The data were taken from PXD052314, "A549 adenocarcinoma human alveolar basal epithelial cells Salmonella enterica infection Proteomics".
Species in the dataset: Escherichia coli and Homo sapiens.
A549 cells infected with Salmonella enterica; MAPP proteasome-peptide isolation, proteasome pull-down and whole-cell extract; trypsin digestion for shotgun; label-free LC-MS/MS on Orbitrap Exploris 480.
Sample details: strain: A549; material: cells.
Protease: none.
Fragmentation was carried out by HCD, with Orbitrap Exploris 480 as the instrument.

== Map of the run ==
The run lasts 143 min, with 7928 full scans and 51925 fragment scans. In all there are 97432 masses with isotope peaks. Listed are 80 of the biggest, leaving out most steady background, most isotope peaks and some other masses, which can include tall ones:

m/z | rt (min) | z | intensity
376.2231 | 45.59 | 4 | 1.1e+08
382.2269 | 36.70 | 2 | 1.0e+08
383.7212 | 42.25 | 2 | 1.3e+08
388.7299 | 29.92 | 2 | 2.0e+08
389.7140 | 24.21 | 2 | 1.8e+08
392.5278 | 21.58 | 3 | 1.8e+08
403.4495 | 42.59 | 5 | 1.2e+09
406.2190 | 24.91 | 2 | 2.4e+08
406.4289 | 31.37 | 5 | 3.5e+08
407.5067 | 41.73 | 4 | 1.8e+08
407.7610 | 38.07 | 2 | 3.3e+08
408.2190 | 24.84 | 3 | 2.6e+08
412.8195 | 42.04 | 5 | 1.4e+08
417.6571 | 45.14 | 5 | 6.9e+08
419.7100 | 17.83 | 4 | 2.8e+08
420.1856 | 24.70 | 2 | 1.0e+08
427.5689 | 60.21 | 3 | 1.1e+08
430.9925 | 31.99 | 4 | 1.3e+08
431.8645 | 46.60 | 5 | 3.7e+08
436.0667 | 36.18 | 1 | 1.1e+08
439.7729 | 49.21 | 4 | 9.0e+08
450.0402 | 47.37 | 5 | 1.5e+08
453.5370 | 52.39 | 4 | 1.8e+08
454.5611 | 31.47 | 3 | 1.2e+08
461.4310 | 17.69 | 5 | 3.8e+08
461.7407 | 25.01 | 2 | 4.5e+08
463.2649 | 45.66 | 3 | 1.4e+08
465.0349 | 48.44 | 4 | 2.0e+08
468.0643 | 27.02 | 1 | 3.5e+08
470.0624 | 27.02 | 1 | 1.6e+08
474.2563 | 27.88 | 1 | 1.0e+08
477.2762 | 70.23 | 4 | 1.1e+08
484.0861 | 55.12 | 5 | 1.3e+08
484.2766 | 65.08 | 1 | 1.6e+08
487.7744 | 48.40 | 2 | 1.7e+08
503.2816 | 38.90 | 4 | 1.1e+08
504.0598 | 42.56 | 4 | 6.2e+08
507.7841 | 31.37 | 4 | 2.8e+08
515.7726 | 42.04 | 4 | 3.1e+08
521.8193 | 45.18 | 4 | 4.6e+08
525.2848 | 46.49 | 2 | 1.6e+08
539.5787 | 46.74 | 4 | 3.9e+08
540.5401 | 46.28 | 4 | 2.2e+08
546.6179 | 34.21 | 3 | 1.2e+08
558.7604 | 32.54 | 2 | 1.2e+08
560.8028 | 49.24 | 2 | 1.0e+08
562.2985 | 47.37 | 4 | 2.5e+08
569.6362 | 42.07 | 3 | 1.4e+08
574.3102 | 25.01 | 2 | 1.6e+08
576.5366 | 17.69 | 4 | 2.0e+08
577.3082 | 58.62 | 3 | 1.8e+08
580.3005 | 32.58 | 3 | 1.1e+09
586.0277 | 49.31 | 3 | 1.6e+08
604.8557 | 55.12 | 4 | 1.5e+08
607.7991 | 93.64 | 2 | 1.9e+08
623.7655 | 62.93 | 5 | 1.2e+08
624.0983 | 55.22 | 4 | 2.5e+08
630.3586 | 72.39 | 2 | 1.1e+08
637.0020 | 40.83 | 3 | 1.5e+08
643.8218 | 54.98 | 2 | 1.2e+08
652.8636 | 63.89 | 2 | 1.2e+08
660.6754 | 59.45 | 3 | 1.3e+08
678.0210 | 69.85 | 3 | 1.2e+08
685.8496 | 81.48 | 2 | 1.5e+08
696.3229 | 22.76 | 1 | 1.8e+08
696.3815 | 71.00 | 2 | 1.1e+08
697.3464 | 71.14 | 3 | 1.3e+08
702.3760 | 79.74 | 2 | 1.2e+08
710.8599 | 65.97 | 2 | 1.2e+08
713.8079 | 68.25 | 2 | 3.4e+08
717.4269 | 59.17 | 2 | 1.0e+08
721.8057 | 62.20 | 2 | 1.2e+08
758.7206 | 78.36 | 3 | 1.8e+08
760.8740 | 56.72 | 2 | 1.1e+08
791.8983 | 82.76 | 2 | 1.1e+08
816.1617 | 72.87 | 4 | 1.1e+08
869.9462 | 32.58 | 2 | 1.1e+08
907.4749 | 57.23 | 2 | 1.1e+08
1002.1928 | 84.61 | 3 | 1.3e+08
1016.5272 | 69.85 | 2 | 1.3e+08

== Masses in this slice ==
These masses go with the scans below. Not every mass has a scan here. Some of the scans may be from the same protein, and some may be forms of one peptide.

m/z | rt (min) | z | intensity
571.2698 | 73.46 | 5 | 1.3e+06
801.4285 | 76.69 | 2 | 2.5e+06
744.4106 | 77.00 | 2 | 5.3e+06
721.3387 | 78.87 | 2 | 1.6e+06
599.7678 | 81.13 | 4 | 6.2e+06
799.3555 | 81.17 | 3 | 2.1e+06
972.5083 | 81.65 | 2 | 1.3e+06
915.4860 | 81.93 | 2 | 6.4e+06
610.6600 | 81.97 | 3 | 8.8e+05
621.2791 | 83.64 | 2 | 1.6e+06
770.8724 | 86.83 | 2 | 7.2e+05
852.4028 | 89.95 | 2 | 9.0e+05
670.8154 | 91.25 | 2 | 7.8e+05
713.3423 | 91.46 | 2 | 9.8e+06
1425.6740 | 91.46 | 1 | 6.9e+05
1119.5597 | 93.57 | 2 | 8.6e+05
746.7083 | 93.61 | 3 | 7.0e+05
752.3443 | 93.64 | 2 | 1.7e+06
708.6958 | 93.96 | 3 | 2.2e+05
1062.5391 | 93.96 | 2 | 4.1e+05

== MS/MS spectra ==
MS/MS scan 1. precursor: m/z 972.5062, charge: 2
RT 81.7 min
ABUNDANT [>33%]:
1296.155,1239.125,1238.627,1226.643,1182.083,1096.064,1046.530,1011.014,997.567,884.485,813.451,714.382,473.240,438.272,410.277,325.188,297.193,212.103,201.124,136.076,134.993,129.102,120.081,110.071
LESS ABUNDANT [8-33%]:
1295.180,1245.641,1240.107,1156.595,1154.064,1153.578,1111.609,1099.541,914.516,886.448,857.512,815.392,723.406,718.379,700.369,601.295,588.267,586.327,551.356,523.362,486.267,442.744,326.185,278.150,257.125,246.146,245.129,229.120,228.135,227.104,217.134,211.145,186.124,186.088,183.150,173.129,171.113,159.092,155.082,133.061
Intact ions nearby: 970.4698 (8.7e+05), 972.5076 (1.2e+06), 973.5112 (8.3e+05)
Best hit: NSGKVDIVAINDPFIDLN
Assignment confidence: near certain
From: Glyceraldehyde-3-phosphate dehydrogenase (GAPDH, P04406)
Annotated peaks:
* 120.08 = F immonium
* 133.06 = y1
* 228.14 = y2-H2O
* 229.12 = y2-NH3
* 246.15 = y2
* 442.74 = b9++
* 473.24 = int. DPFI
* 486.27 = b5
* 586.33 = int. PFIDL
* 601.30 = b6
* 700.37 = y6-H2O
* 714.38 = b7
* 718.38 = y6
* 813.45 = b8
* 815.39 = y7-H2O
* 884.49 = b9
* 997.57 = b10
* 1111.61 = b11
* 1226.64 = b12

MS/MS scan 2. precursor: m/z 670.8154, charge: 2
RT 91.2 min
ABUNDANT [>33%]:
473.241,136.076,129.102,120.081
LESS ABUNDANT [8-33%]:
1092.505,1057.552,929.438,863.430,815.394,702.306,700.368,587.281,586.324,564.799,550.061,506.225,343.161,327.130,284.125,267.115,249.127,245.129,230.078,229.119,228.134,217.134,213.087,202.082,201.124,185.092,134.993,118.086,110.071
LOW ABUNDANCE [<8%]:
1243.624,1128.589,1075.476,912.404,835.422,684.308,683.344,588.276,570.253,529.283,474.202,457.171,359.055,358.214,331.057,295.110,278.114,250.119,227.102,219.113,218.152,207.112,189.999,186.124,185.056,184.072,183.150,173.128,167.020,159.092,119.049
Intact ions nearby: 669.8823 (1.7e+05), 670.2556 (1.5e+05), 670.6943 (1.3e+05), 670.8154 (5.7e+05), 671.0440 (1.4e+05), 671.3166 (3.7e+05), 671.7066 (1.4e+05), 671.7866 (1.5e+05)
Best hit: NDPFIDLNYMV
Assignment confidence: near certain
From: Glyceraldehyde-3-phosphate dehydrogenase (GAPDH, P04406)
Annotated peaks:
* 118.09 = y1
* 120.08 = F immonium
* 136.08 = Y immonium
* 202.08 = a2
* 230.08 = b2
* 249.13 = y2
* 327.13 = b3
* 343.16 = int. DLN
* 358.21 = int. PFI
* 457.17 = b4-NH3
* 473.24 = int. DPFI
* 474.20 = b4
* 506.23 = int. DLNY
* 570.25 = b5-NH3
* 586.32 = int. PFIDL
* 587.28 = b5
* 700.37 = int. PFIDLN
* 702.31 = b6
* 815.39 = b7
* 912.40 = b8-NH3
* 929.44 = b8
* 1075.48 = b9-NH3
* 1092.51 = b9

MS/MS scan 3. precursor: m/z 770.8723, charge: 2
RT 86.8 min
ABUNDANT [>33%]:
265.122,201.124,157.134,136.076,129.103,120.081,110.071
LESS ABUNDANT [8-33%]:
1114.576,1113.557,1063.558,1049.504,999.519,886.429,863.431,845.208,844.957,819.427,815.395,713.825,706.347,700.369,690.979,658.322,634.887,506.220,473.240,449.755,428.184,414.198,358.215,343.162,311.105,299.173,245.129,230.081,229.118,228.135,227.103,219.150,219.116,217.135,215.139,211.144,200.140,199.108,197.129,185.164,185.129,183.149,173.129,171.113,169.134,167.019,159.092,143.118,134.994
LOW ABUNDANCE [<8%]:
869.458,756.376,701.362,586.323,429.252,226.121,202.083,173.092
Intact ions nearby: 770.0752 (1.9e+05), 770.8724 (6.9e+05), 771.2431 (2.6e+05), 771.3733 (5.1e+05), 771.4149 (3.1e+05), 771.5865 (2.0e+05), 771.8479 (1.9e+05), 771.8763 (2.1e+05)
Best hit: AINDPFIDLNYM[Oxidation]V
Assignment confidence: near certain
From: Glyceraldehyde-3-phosphate dehydrogenase (GAPDH, P04406)
Annotated peaks:
* 120.08 = F immonium
* 136.08 = Y immonium
* 157.13 = a2
* 185.13 = b2
* 201.12 = y2-CH4SO
* 265.12 = y2
* 299.17 = b3
* 343.16 = int. IND
* 358.22 = int. PFI
* 414.20 = b4
* 428.18 = y3
* 473.24 = int. DPFI
* 586.32 = int. PFIDL
* 658.32 = b6
* 700.37 = int. PFIDLN
* 819.43 = y7-CH4SO
* 886.43 = b8
* 999.52 = b9
* 1113.56 = b10

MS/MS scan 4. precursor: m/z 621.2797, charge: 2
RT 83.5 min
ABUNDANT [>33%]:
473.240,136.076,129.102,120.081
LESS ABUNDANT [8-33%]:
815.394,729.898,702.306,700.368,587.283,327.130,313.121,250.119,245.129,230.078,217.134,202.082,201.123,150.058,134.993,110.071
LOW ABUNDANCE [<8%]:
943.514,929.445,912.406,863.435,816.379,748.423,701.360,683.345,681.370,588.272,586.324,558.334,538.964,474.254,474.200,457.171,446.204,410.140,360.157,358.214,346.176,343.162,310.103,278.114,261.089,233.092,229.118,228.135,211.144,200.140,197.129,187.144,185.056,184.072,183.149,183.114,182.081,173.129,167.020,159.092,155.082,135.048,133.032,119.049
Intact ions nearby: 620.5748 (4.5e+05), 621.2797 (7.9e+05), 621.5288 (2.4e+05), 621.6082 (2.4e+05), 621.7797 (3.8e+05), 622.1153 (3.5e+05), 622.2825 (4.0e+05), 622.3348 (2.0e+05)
Relative to scan 2, this peptide measures about 99.07 Da lighter. The peaks in common include that scan's b2, b3, b4, b5, b6, b7 and b8. Moved by the same mass: scan 2's y2 to 150.06 (y1 here).
Best hit: NDPFIDLNYM
Assignment confidence: near certain
From: Glyceraldehyde-3-phosphate dehydrogenase (GAPDH, P04406)
Annotated peaks:
* 120.08 = F immonium
* 136.08 = Y immonium
* 150.06 = y1
* 200.14 = int. LN-CO
* 201.12 = int. ID-CO
* 202.08 = a2
* 217.13 = int. PF-CO
* 228.14 = int. LN
* 229.12 = int. ID
* 230.08 = b2
* 245.13 = int. PF
* 250.12 = int. NY-CO
* 278.11 = int. NY
* 310.10 = b3-NH3
* 313.12 = y2
* 327.13 = b3
* 343.16 = int. DLN
* 358.21 = int. PFI
* 360.16 = int. DPF
* 410.14 = y3-NH3
* 446.20 = a4
* 457.17 = b4-NH3
* 473.24 = int. DPFI
* 474.20 = b4
* 586.32 = int. PFIDL
* 587.28 = b5
* 700.37 = int. PFIDLN
* 702.31 = b6
* 815.39 = b7
* 912.41 = b8-NH3
* 929.45 = b8

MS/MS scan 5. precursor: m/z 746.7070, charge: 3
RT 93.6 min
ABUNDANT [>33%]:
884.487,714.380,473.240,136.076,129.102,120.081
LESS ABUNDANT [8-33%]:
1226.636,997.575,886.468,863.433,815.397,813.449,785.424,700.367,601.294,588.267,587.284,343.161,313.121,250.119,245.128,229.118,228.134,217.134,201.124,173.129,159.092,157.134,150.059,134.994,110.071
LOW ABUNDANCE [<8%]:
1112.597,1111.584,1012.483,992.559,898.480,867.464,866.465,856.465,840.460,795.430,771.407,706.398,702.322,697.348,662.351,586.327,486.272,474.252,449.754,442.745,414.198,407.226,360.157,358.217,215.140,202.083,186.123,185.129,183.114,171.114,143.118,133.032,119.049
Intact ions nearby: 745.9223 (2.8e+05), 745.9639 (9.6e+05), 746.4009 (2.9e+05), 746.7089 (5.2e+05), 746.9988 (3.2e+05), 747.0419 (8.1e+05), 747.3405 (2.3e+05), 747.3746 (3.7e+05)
Against scan 1, this peptide measures about 294.10 Da heavier. The peaks in common include scan 1's b5, b6, b7, b8, b9, b9++, b10 and b12. Shifted by that mass: scan 1's y6 to 1012.48 (y8 here).
Best hit: NSGKVDIVAINDPFIDLNYM
Assignment confidence: near certain
From: Glyceraldehyde-3-phosphate dehydrogenase (GAPDH, P04406)
Annotated peaks:
* 120.08 = F immonium
* 136.08 = Y immonium
* 143.12 = int. VA-CO
* 150.06 = y1
* 157.13 = int. AI-CO
* 171.11 = int. VA
* 185.13 = int. AI
* 186.12 = int. GK
* 201.12 = int. DI-CO
* 202.08 = b2
* 217.13 = int. PF-CO
* 228.13 = int. IN
* 229.12 = int. DI
* 245.13 = int. PF
* 313.12 = y2
* 343.16 = int. IND
* 360.16 = int. DPF
* 407.23 = b8++
* 414.20 = int. AIND
* 442.75 = b9++
* 473.24 = int. DPFI
* 486.27 = b5
* 586.33 = int. PFIDL
* 601.29 = b6
* 662.35 = b13++
* 697.35 = b7-NH3
* 700.37 = int. PFIDLN
* 714.38 = b7
* 795.43 = b8-H2O
* 813.45 = b8
* 867.46 = b9-NH3
* 884.49 = b9
* 997.58 = b10
* 1012.48 = y8
* 1226.64 = b12

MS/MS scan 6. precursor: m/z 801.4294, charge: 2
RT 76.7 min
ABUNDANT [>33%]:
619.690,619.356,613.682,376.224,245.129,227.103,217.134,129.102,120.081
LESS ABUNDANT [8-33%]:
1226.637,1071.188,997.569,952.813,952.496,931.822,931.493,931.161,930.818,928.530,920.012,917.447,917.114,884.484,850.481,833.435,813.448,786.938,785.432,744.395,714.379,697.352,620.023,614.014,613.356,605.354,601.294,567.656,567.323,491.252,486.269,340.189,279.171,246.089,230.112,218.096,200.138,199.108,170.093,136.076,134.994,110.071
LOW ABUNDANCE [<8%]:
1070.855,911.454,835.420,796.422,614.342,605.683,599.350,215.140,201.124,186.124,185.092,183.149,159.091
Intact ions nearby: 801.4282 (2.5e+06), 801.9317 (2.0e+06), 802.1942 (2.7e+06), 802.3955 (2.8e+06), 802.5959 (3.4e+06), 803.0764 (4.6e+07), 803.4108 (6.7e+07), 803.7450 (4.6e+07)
Compared with scan 1, this peptide measures about 342.15 Da lighter. Shared peaks include scan 1's b5, b6, b7, b8, b9, b10 and b12. Moved by the same mass: scan 1's y6 to 376.22 (y3 here).
Best hit: NSGKVDIVAINDPFI
Assignment confidence: near certain
From: Glyceraldehyde-3-phosphate dehydrogenase (GAPDH, P04406)
Annotated peaks:
* 120.08 = F immonium
* 279.17 = y2
* 376.22 = y3
* 486.27 = b5
* 491.25 = y4
* 601.29 = b6
* 697.35 = b7-NH3
* 714.38 = b7
* 796.42 = b8-NH3
* 813.45 = b8
* 884.48 = b9
* 997.57 = b10
* 1226.64 = b12

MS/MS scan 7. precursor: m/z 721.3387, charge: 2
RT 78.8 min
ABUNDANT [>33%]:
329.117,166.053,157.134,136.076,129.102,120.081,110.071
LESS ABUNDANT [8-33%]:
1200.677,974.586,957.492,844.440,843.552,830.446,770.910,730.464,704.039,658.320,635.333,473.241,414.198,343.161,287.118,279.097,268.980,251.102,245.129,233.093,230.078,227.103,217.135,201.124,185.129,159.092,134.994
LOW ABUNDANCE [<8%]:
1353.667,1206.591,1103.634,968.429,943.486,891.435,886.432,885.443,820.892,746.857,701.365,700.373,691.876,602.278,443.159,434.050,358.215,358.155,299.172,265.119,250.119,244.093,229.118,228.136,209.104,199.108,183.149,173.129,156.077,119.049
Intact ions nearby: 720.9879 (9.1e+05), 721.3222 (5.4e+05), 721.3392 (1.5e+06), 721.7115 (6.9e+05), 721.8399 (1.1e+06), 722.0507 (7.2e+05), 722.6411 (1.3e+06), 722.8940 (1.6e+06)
Against scan 3, this peptide measures about 99.07 Da lighter. Shared peaks include scan 3's b2, b3, b4, b6 and b8. Moved by the same mass: scan 3's y2 to 166.05 (y1 here), y3 to 329.12 (y2 here).
Best hit: AINDPFIDLNYM[Oxidation]
Assignment confidence: near certain
From: Glyceraldehyde-3-phosphate dehydrogenase (GAPDH, P04406)
Annotated peaks:
* 120.08 = F immonium
* 136.08 = Y immonium
* 157.13 = a2
* 166.05 = y1
* 185.13 = b2
* 265.12 = y2-CH4SO
* 299.17 = b3
* 329.12 = y2
* 343.16 = int. IND
* 358.22 = int. PFI
* 414.20 = b4
* 443.16 = y3
* 473.24 = int. DPFI
* 658.32 = b6
* 886.43 = b8

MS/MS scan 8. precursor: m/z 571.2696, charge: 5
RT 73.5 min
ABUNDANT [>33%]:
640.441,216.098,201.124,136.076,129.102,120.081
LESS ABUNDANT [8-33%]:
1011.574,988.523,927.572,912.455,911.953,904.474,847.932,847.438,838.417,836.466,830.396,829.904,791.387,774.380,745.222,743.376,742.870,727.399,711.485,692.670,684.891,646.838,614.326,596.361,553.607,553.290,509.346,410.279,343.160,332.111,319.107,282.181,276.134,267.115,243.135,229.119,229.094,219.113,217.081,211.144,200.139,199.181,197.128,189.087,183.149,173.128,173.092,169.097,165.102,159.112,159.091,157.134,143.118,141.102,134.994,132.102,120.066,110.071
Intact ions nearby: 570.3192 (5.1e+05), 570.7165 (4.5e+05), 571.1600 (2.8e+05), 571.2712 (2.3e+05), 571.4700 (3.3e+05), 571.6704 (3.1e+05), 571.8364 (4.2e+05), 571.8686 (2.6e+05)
Best hit: DLNYMVYMFQYDSTHGKFHGTVKA
Assignment confidence: very likely
From: Glyceraldehyde-3-phosphate dehydrogenase (GAPDH, P04406)
Annotated peaks:
* 110.07 = H immonium
* 120.08 = F immonium
* 136.08 = Y immonium
* 159.11 = y3++
* 200.14 = y2-H2O
* 201.12 = a2
* 229.12 = b2
* 343.16 = b3
* 774.38 = y14++
* 829.90 = y15-NH3++
* 838.42 = y15++
* 911.95 = y16++
* 912.46 = y16++ 13C

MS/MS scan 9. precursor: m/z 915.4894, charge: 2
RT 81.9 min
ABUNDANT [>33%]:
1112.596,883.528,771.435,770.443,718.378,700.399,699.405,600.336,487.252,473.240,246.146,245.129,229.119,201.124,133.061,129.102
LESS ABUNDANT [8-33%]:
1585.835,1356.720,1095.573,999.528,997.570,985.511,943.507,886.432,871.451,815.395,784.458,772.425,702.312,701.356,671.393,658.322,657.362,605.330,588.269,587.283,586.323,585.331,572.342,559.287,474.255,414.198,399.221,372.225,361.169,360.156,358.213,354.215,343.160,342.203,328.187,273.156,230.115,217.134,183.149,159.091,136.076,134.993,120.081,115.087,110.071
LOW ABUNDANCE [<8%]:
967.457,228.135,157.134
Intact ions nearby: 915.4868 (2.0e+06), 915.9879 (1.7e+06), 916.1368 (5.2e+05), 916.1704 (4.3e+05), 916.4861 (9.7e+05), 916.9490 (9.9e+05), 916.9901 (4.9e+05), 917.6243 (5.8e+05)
Relative to scan 1, the neutral mass is about 114.03 Da lighter. Shared peaks include that scan's y1, y2 and y6. Moved by the same mass: scan 1's b5 to 372.23 (b4 here), b6 to 487.25 (b5 here), b7 to 600.34 (b6 here), b8 to 699.41 (b7 here), b9 to 770.44 (b8 here).
Best hit: SGKVDIVAINDPFIDLN
Assignment confidence: near certain
From: Glyceraldehyde-3-phosphate dehydrogenase (GAPDH, P04406)
Annotated peaks:
* 120.08 = F immonium
* 133.06 = y1
* 217.13 = int. PF-CO
* 228.14 = y2-H2O
* 229.12 = y2-NH3
* 245.13 = int. PF
* 246.15 = y2
* 273.16 = b3
* 328.19 = int. VDI
* 342.20 = int. IDL
* 343.16 = y3-H2O
* 354.22 = b4-H2O
* 358.21 = int. PFI
* 360.16 = int. DPF
* 361.17 = y3
* 372.23 = b4
* 414.20 = int. AIND
* 473.24 = int. DPFI
* 474.26 = y4
* 487.25 = b5
* 572.34 = a6
* 586.32 = int. PFIDL
* 600.34 = b6
* 605.33 = b12++
* 699.41 = b7
* 701.36 = y6-NH3
* 718.38 = y6
* 770.44 = b8
* 815.40 = y7-H2O
* 883.53 = b9
* 997.57 = b10
* 1095.57 = b11-NH3
* 1112.60 = b11
* 1356.72 = b13

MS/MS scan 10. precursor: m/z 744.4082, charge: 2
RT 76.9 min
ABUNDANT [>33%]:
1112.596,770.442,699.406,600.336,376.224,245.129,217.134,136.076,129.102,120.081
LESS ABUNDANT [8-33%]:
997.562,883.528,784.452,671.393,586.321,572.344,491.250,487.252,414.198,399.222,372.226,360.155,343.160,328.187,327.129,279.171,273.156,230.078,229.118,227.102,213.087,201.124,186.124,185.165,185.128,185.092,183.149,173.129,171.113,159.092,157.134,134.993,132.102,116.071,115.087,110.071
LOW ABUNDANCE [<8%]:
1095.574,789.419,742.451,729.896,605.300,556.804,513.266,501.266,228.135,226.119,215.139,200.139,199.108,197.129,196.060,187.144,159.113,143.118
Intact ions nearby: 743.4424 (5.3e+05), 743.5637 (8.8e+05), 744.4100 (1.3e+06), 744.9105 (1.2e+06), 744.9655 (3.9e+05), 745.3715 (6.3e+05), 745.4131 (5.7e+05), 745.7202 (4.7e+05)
Against scan 6, the neutral mass is about 114.04 Da lighter. Shared peaks include that scan's y2, y3 and y4. Moved by the same mass: that scan's b5 to 372.23 (b4 here), b6 to 487.25 (b5 here), b7 to 600.34 (b6 here), b8 to 699.41 (b7 here), b9 to 770.44 (b8 here).
Best hit: SGKVDIVAINDPFI
Assignment confidence: near certain
From: Glyceraldehyde-3-phosphate dehydrogenase (GAPDH, P04406)
Annotated peaks:
* 120.08 = F immonium
* 132.10 = y1
* 143.12 = int. VA-CO
* 157.13 = int. AI-CO
* 171.11 = int. VA
* 185.09 = int. DP-CO
* 185.13 = int. AI
* 186.12 = int. GK
* 200.14 = int. IN-CO
* 201.12 = int. DI-CO
* 213.09 = int. DP
* 217.13 = int. PF-CO
* 228.14 = int. IN
* 229.12 = int. DI
* 230.08 = int. ND
* 245.13 = int. PF
* 273.16 = b3
* 279.17 = y2
* 327.13 = int. NDP
* 328.19 = int. VDI
* 343.16 = int. IND
* 360.16 = int. DPF
* 372.23 = b4
* 376.22 = y3
* 399.22 = int. DIVA
* 414.20 = int. AIND
* 487.25 = b5
* 491.25 = y4
* 556.80 = b11++
* 572.34 = a6
* 600.34 = b6
* 605.30 = y5
* 699.41 = b7
* 742.45 = a8
* 770.44 = b8
* 789.42 = y7
* 883.53 = b9
* 997.56 = b10
* 1095.57 = b11-NH3
* 1112.60 = b11

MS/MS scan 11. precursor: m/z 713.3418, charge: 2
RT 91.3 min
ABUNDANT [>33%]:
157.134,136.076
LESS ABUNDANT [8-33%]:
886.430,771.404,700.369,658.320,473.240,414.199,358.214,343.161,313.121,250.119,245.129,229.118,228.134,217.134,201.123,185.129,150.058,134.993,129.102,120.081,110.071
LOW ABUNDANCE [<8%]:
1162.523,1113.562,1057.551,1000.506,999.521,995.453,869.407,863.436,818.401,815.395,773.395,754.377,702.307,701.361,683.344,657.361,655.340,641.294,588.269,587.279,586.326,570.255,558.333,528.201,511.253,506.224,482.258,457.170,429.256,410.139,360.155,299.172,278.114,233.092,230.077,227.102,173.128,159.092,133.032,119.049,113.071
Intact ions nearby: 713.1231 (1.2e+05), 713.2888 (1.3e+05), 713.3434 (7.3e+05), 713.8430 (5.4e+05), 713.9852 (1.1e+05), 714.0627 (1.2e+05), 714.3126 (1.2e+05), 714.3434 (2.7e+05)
Relative to scan 7, this peptide measures about 15.99 Da lighter. Shared peaks include that scan's b2, b3, b4, b6 and b8. Shifted by that mass: scan 7's y1 to 150.06, y2 to 313.12.
Best hit: AINDPFIDLNYM
Assignment confidence: near certain
From: Glyceraldehyde-3-phosphate dehydrogenase (GAPDH, P04406)
Annotated peaks:
* 120.08 = F immonium
* 136.08 = Y immonium
* 150.06 = y1
* 157.13 = a2
* 185.13 = b2
* 201.12 = int. ID-CO
* 217.13 = int. PF-CO
* 228.13 = int. IN
* 229.12 = int. ID
* 230.08 = int. ND
* 245.13 = int. PF
* 250.12 = int. NY-CO
* 278.11 = int. NY
* 299.17 = b3
* 313.12 = y2
* 343.16 = int. IND
* 358.21 = int. PFI
* 360.16 = int. DPF
* 410.14 = y3-NH3
* 414.20 = b4
* 473.24 = int. DPFI
* 506.22 = int. DLNY
* 511.25 = b5
* 586.33 = int. PFIDL
* 641.29 = b6-NH3
* 658.32 = b6
* 700.37 = int. PFIDLN
* 754.38 = b7-NH3
* 771.40 = b7
* 869.41 = b8-NH3
* 886.43 = b8
* 995.45 = y8-NH3
* 999.52 = b9
* 1113.56 = b10

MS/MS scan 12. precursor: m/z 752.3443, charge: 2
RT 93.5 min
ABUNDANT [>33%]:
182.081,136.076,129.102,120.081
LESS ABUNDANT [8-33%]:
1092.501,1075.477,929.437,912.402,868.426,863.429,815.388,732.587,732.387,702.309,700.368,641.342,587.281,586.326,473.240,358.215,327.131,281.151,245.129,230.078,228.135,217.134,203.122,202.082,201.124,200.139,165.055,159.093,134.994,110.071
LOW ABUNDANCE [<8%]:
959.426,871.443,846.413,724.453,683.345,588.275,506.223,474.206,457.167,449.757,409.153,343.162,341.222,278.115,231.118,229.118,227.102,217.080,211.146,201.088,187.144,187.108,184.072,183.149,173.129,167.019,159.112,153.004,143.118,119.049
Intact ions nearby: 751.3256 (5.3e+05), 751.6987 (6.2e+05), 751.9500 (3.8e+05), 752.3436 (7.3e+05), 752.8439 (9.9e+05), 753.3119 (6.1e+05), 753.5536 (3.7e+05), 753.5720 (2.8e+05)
Compared with scan 2, this peptide measures about 163.06 Da heavier. Shared peaks include scan 2's b2, b3, b5, b6, b7, b8 and b9. Shifted by that mass: scan 2's y1 to 281.15 (y2 here).
Best hit: NDPFIDLNYMVY
Assignment confidence: near certain
From: Glyceraldehyde-3-phosphate dehydrogenase (GAPDH, P04406)
Annotated peaks:
* 120.08 = F immonium
* 136.08 = Y immonium
* 182.08 = y1
* 200.14 = int. LN-CO
* 201.12 = int. ID-CO
* 202.08 = a2
* 203.12 = int. MV-CO
* 217.13 = int. PF-CO
* 228.14 = int. LN
* 229.12 = int. ID
* 230.08 = b2
* 231.12 = int. MV
* 245.13 = int. PF
* 278.12 = int. NY
* 281.15 = y2
* 327.13 = b3
* 343.16 = int. DLN
* 358.22 = int. PFI
* 409.15 = int. NYM
* 457.17 = b4-NH3
* 473.24 = int. DPFI
* 506.22 = int. DLNY
* 586.33 = int. PFIDL
* 587.28 = b5
* 700.37 = int. PFIDLN
* 702.31 = b6
* 815.39 = b7
* 912.40 = b8-NH3
* 929.44 = b8
* 1075.48 = b9-NH3
* 1092.50 = b9

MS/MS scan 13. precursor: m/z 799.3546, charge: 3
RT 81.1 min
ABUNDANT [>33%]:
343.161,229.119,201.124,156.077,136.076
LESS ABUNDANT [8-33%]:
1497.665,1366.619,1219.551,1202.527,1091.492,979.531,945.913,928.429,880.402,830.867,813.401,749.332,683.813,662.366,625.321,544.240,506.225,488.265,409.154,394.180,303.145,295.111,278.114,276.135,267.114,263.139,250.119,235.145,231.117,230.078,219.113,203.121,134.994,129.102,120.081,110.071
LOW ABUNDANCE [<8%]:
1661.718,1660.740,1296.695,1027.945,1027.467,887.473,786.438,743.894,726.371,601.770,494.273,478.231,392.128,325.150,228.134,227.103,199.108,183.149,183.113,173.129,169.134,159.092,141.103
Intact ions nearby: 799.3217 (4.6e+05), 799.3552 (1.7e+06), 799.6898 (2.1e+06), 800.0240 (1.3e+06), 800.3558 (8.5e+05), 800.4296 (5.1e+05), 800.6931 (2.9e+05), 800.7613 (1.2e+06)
Against scan 8, the neutral mass is about 456.27 Da lighter. The peaks in common include scan 8's b2 and b3. Shifted by that mass, divided by the ion's charge: that scan's y16++ to 683.81 (y11++ here).
Best hit: DLNYMVYMFQYDSTHGKFH
Assignment confidence: near certain
From: Glyceraldehyde-3-phosphate dehydrogenase (GAPDH, P04406)
Annotated peaks:
* 110.07 = H immonium
* 120.08 = F immonium
* 136.08 = Y immonium
* 156.08 = y1
* 201.12 = a2
* 203.12 = int. MV-CO
* 228.13 = int. LN
* 229.12 = b2
* 231.12 = int. MV
* 235.15 = int. VY-CO
* 250.12 = int. NY-CO
* 263.14 = int. VY
* 276.14 = int. FQ
* 278.11 = int. NY
* 295.11 = int. YM
* 303.15 = y2
* 325.15 = b3-H2O
* 343.16 = b3
* 394.18 = int. YMV
* 409.15 = int. NYM
* 478.23 = a4
* 488.27 = y4
* 506.23 = b4
* 601.77 = y10-NH3++
* 625.32 = y5
* 683.81 = y11++
* 726.37 = y6
* 749.33 = y12++
* 813.40 = y7
* 830.87 = y13++
* 880.40 = y14++
* 928.43 = y8
* 945.91 = y15++
* 1091.49 = y9
* 1202.53 = y10-NH3
* 1219.55 = y10
* 1366.62 = y11
* 1497.67 = y12

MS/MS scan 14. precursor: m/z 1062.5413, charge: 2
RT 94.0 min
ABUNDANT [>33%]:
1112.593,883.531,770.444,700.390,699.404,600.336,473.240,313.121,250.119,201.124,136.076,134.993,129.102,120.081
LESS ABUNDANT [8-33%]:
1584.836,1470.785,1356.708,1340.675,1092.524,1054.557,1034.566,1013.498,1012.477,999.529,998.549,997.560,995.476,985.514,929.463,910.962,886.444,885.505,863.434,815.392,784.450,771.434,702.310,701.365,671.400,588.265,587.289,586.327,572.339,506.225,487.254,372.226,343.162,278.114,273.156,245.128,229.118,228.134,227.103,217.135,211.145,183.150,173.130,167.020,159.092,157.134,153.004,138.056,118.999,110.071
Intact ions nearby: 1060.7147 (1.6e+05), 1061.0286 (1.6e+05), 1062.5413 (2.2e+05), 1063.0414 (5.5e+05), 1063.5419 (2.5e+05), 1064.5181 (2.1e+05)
Relative to scan 5, the neutral mass is about 114.03 Da lighter. Shared peaks include scan 5's y2 and y8. Shifted by that mass: that scan's b6 to 487.25 (b5 here), b7 to 600.34 (b6 here), b8 to 699.40 (b7 here), b9 to 770.44 (b8 here), b10 to 883.53 (b9 here).
Best hit: SGKVDIVAINDPFIDLNYM
Assignment confidence: near certain
From: Glyceraldehyde-3-phosphate dehydrogenase (GAPDH, P04406)
Annotated peaks:
* 120.08 = F immonium
* 136.08 = Y immonium
* 273.16 = b3
* 313.12 = y2
* 343.16 = int. IND
* 372.23 = b4
* 473.24 = int. DPFI
* 487.25 = b5
* 506.23 = int. DLNY
* 572.34 = a6
* 586.33 = int. PFIDL
* 600.34 = b6
* 699.40 = b7
* 770.44 = b8
* 883.53 = b9
* 997.56 = b10
* 1012.48 = y8
* 1112.59 = b11
* 1356.71 = b13
* 1584.84 = b15

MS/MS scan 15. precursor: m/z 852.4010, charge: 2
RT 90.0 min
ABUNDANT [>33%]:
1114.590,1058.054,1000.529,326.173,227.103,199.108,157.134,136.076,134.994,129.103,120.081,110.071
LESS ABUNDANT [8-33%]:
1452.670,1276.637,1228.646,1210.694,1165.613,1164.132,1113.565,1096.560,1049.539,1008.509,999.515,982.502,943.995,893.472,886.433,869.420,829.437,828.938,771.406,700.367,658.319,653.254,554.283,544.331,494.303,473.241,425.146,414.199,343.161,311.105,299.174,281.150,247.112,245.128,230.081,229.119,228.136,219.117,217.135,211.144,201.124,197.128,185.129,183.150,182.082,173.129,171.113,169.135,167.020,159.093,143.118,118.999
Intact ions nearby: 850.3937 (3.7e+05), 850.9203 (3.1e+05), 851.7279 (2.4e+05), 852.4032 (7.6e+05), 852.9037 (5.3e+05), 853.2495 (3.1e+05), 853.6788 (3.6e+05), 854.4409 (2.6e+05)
Relative to scan 3, this peptide measures about 163.06 Da heavier. The peaks in common include that scan's b2, b3, b4, b6, b8, b9 and b10.
Best hit: AINDPFIDLNYM[Oxidation]VY
Assignment confidence: near certain
From: Glyceraldehyde-3-phosphate dehydrogenase (GAPDH, P04406)
Annotated peaks:
* 120.08 = F immonium
* 136.08 = Y immonium
* 157.13 = a2
* 182.08 = y1
* 185.13 = b2
* 281.15 = y2
* 299.17 = b3
* 343.16 = int. IND
* 414.20 = b4
* 473.24 = int. DPFI
* 658.32 = b6
* 700.37 = int. PFIDLN
* 771.41 = b7
* 886.43 = b8
* 999.52 = b9
* 1113.57 = b10

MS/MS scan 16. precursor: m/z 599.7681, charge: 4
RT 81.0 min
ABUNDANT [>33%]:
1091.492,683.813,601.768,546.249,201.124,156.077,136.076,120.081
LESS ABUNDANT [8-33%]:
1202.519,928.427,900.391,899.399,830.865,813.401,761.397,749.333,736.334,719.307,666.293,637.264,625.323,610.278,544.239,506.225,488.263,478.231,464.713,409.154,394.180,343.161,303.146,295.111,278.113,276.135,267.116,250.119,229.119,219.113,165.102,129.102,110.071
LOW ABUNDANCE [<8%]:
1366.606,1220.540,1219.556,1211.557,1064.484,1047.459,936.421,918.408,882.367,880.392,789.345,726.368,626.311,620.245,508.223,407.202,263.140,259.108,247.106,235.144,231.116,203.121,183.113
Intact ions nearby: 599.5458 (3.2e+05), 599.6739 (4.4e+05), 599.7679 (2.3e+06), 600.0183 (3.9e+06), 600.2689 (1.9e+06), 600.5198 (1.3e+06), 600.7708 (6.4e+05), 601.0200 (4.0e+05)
The same neutral mass as scan 13, in a different charge state and at about the same time. Recurring here: that scan's y8, y9, y10, y11, y11++, y12++, y13++ and y14++.
Best hit: DLNYMVYMFQYDSTHGKFH
Assignment confidence: near certain
From: Glyceraldehyde-3-phosphate dehydrogenase (GAPDH, P04406)
Annotated peaks:
* 110.07 = H immonium
* 120.08 = F immonium
* 136.08 = Y immonium
* 156.08 = y1
* 201.12 = a2
* 203.12 = int. MV-CO
* 229.12 = b2
* 231.12 = int. MV
* 235.14 = int. VY-CO
* 250.12 = int. NY-CO
* 263.14 = int. VY
* 267.12 = int. YM-CO
* 276.14 = int. FQ
* 278.11 = int. NY
* 295.11 = int. YM
* 303.15 = y2
* 343.16 = b3
* 394.18 = int. YMV
* 407.20 = y7++
* 409.15 = int. NYM
* 464.71 = y8++
* 478.23 = a4
* 488.26 = y4
* 506.23 = b4
* 508.22 = int. NYMV
* 546.25 = y9++
* 601.77 = y10-NH3++
* 610.28 = y10++
* 620.25 = b5-NH3
* 625.32 = y5
* 637.26 = b5
* 683.81 = y11++
* 719.31 = b6-NH3
* 726.37 = y6
* 736.33 = b6
* 749.33 = y12++
* 813.40 = y7
* 830.87 = y13++
* 880.39 = y14++
* 882.37 = b7-NH3
* 899.40 = b7
* 928.43 = y8
* 1047.46 = b17++
* 1091.49 = y9
* 1202.52 = y10-NH3
* 1219.56 = y10
* 1366.61 = y11

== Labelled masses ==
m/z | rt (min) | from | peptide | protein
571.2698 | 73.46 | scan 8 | DLNYMVYMFQYDSTHGKFHGTVKA | GAPDH
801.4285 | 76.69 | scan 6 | NSGKVDIVAINDPFI | GAPDH
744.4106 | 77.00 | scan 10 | SGKVDIVAINDPFI | GAPDH
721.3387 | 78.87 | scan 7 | AINDPFIDLNYM[Oxidation] | GAPDH
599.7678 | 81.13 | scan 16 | DLNYMVYMFQYDSTHGKFH | GAPDH
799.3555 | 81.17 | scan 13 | DLNYMVYMFQYDSTHGKFH | GAPDH
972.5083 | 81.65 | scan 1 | NSGKVDIVAINDPFIDLN | GAPDH
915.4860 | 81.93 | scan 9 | SGKVDIVAINDPFIDLN | GAPDH
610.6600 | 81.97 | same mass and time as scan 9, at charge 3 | SGKVDIVAINDPFIDLN | GAPDH
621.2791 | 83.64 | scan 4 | NDPFIDLNYM | GAPDH
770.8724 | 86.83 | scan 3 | AINDPFIDLNYM[Oxidation]V | GAPDH
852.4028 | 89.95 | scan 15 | AINDPFIDLNYM[Oxidation]VY | GAPDH
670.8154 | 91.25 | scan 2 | NDPFIDLNYMV | GAPDH
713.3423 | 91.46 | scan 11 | AINDPFIDLNYM | GAPDH
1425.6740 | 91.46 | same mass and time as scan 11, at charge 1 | AINDPFIDLNYM | GAPDH
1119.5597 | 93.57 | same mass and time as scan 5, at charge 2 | NSGKVDIVAINDPFIDLNYM | GAPDH
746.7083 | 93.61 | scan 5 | NSGKVDIVAINDPFIDLNYM | GAPDH
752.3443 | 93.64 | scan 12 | NDPFIDLNYMVY | GAPDH
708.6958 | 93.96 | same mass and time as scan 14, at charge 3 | SGKVDIVAINDPFIDLNYM | GAPDH
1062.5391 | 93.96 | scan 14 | SGKVDIVAINDPFIDLNYM | GAPDH

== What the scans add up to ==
- Scans 1, 2, 3, 4, 5, 6, 7, 8, 9, 10, 11, 12, 13, 14, 15 and 16: 14 peptides of Glyceraldehyde-3-phosphate dehydrogenase (GAPDH, P04406). These scans cover residues 24-62 of its 335 residues.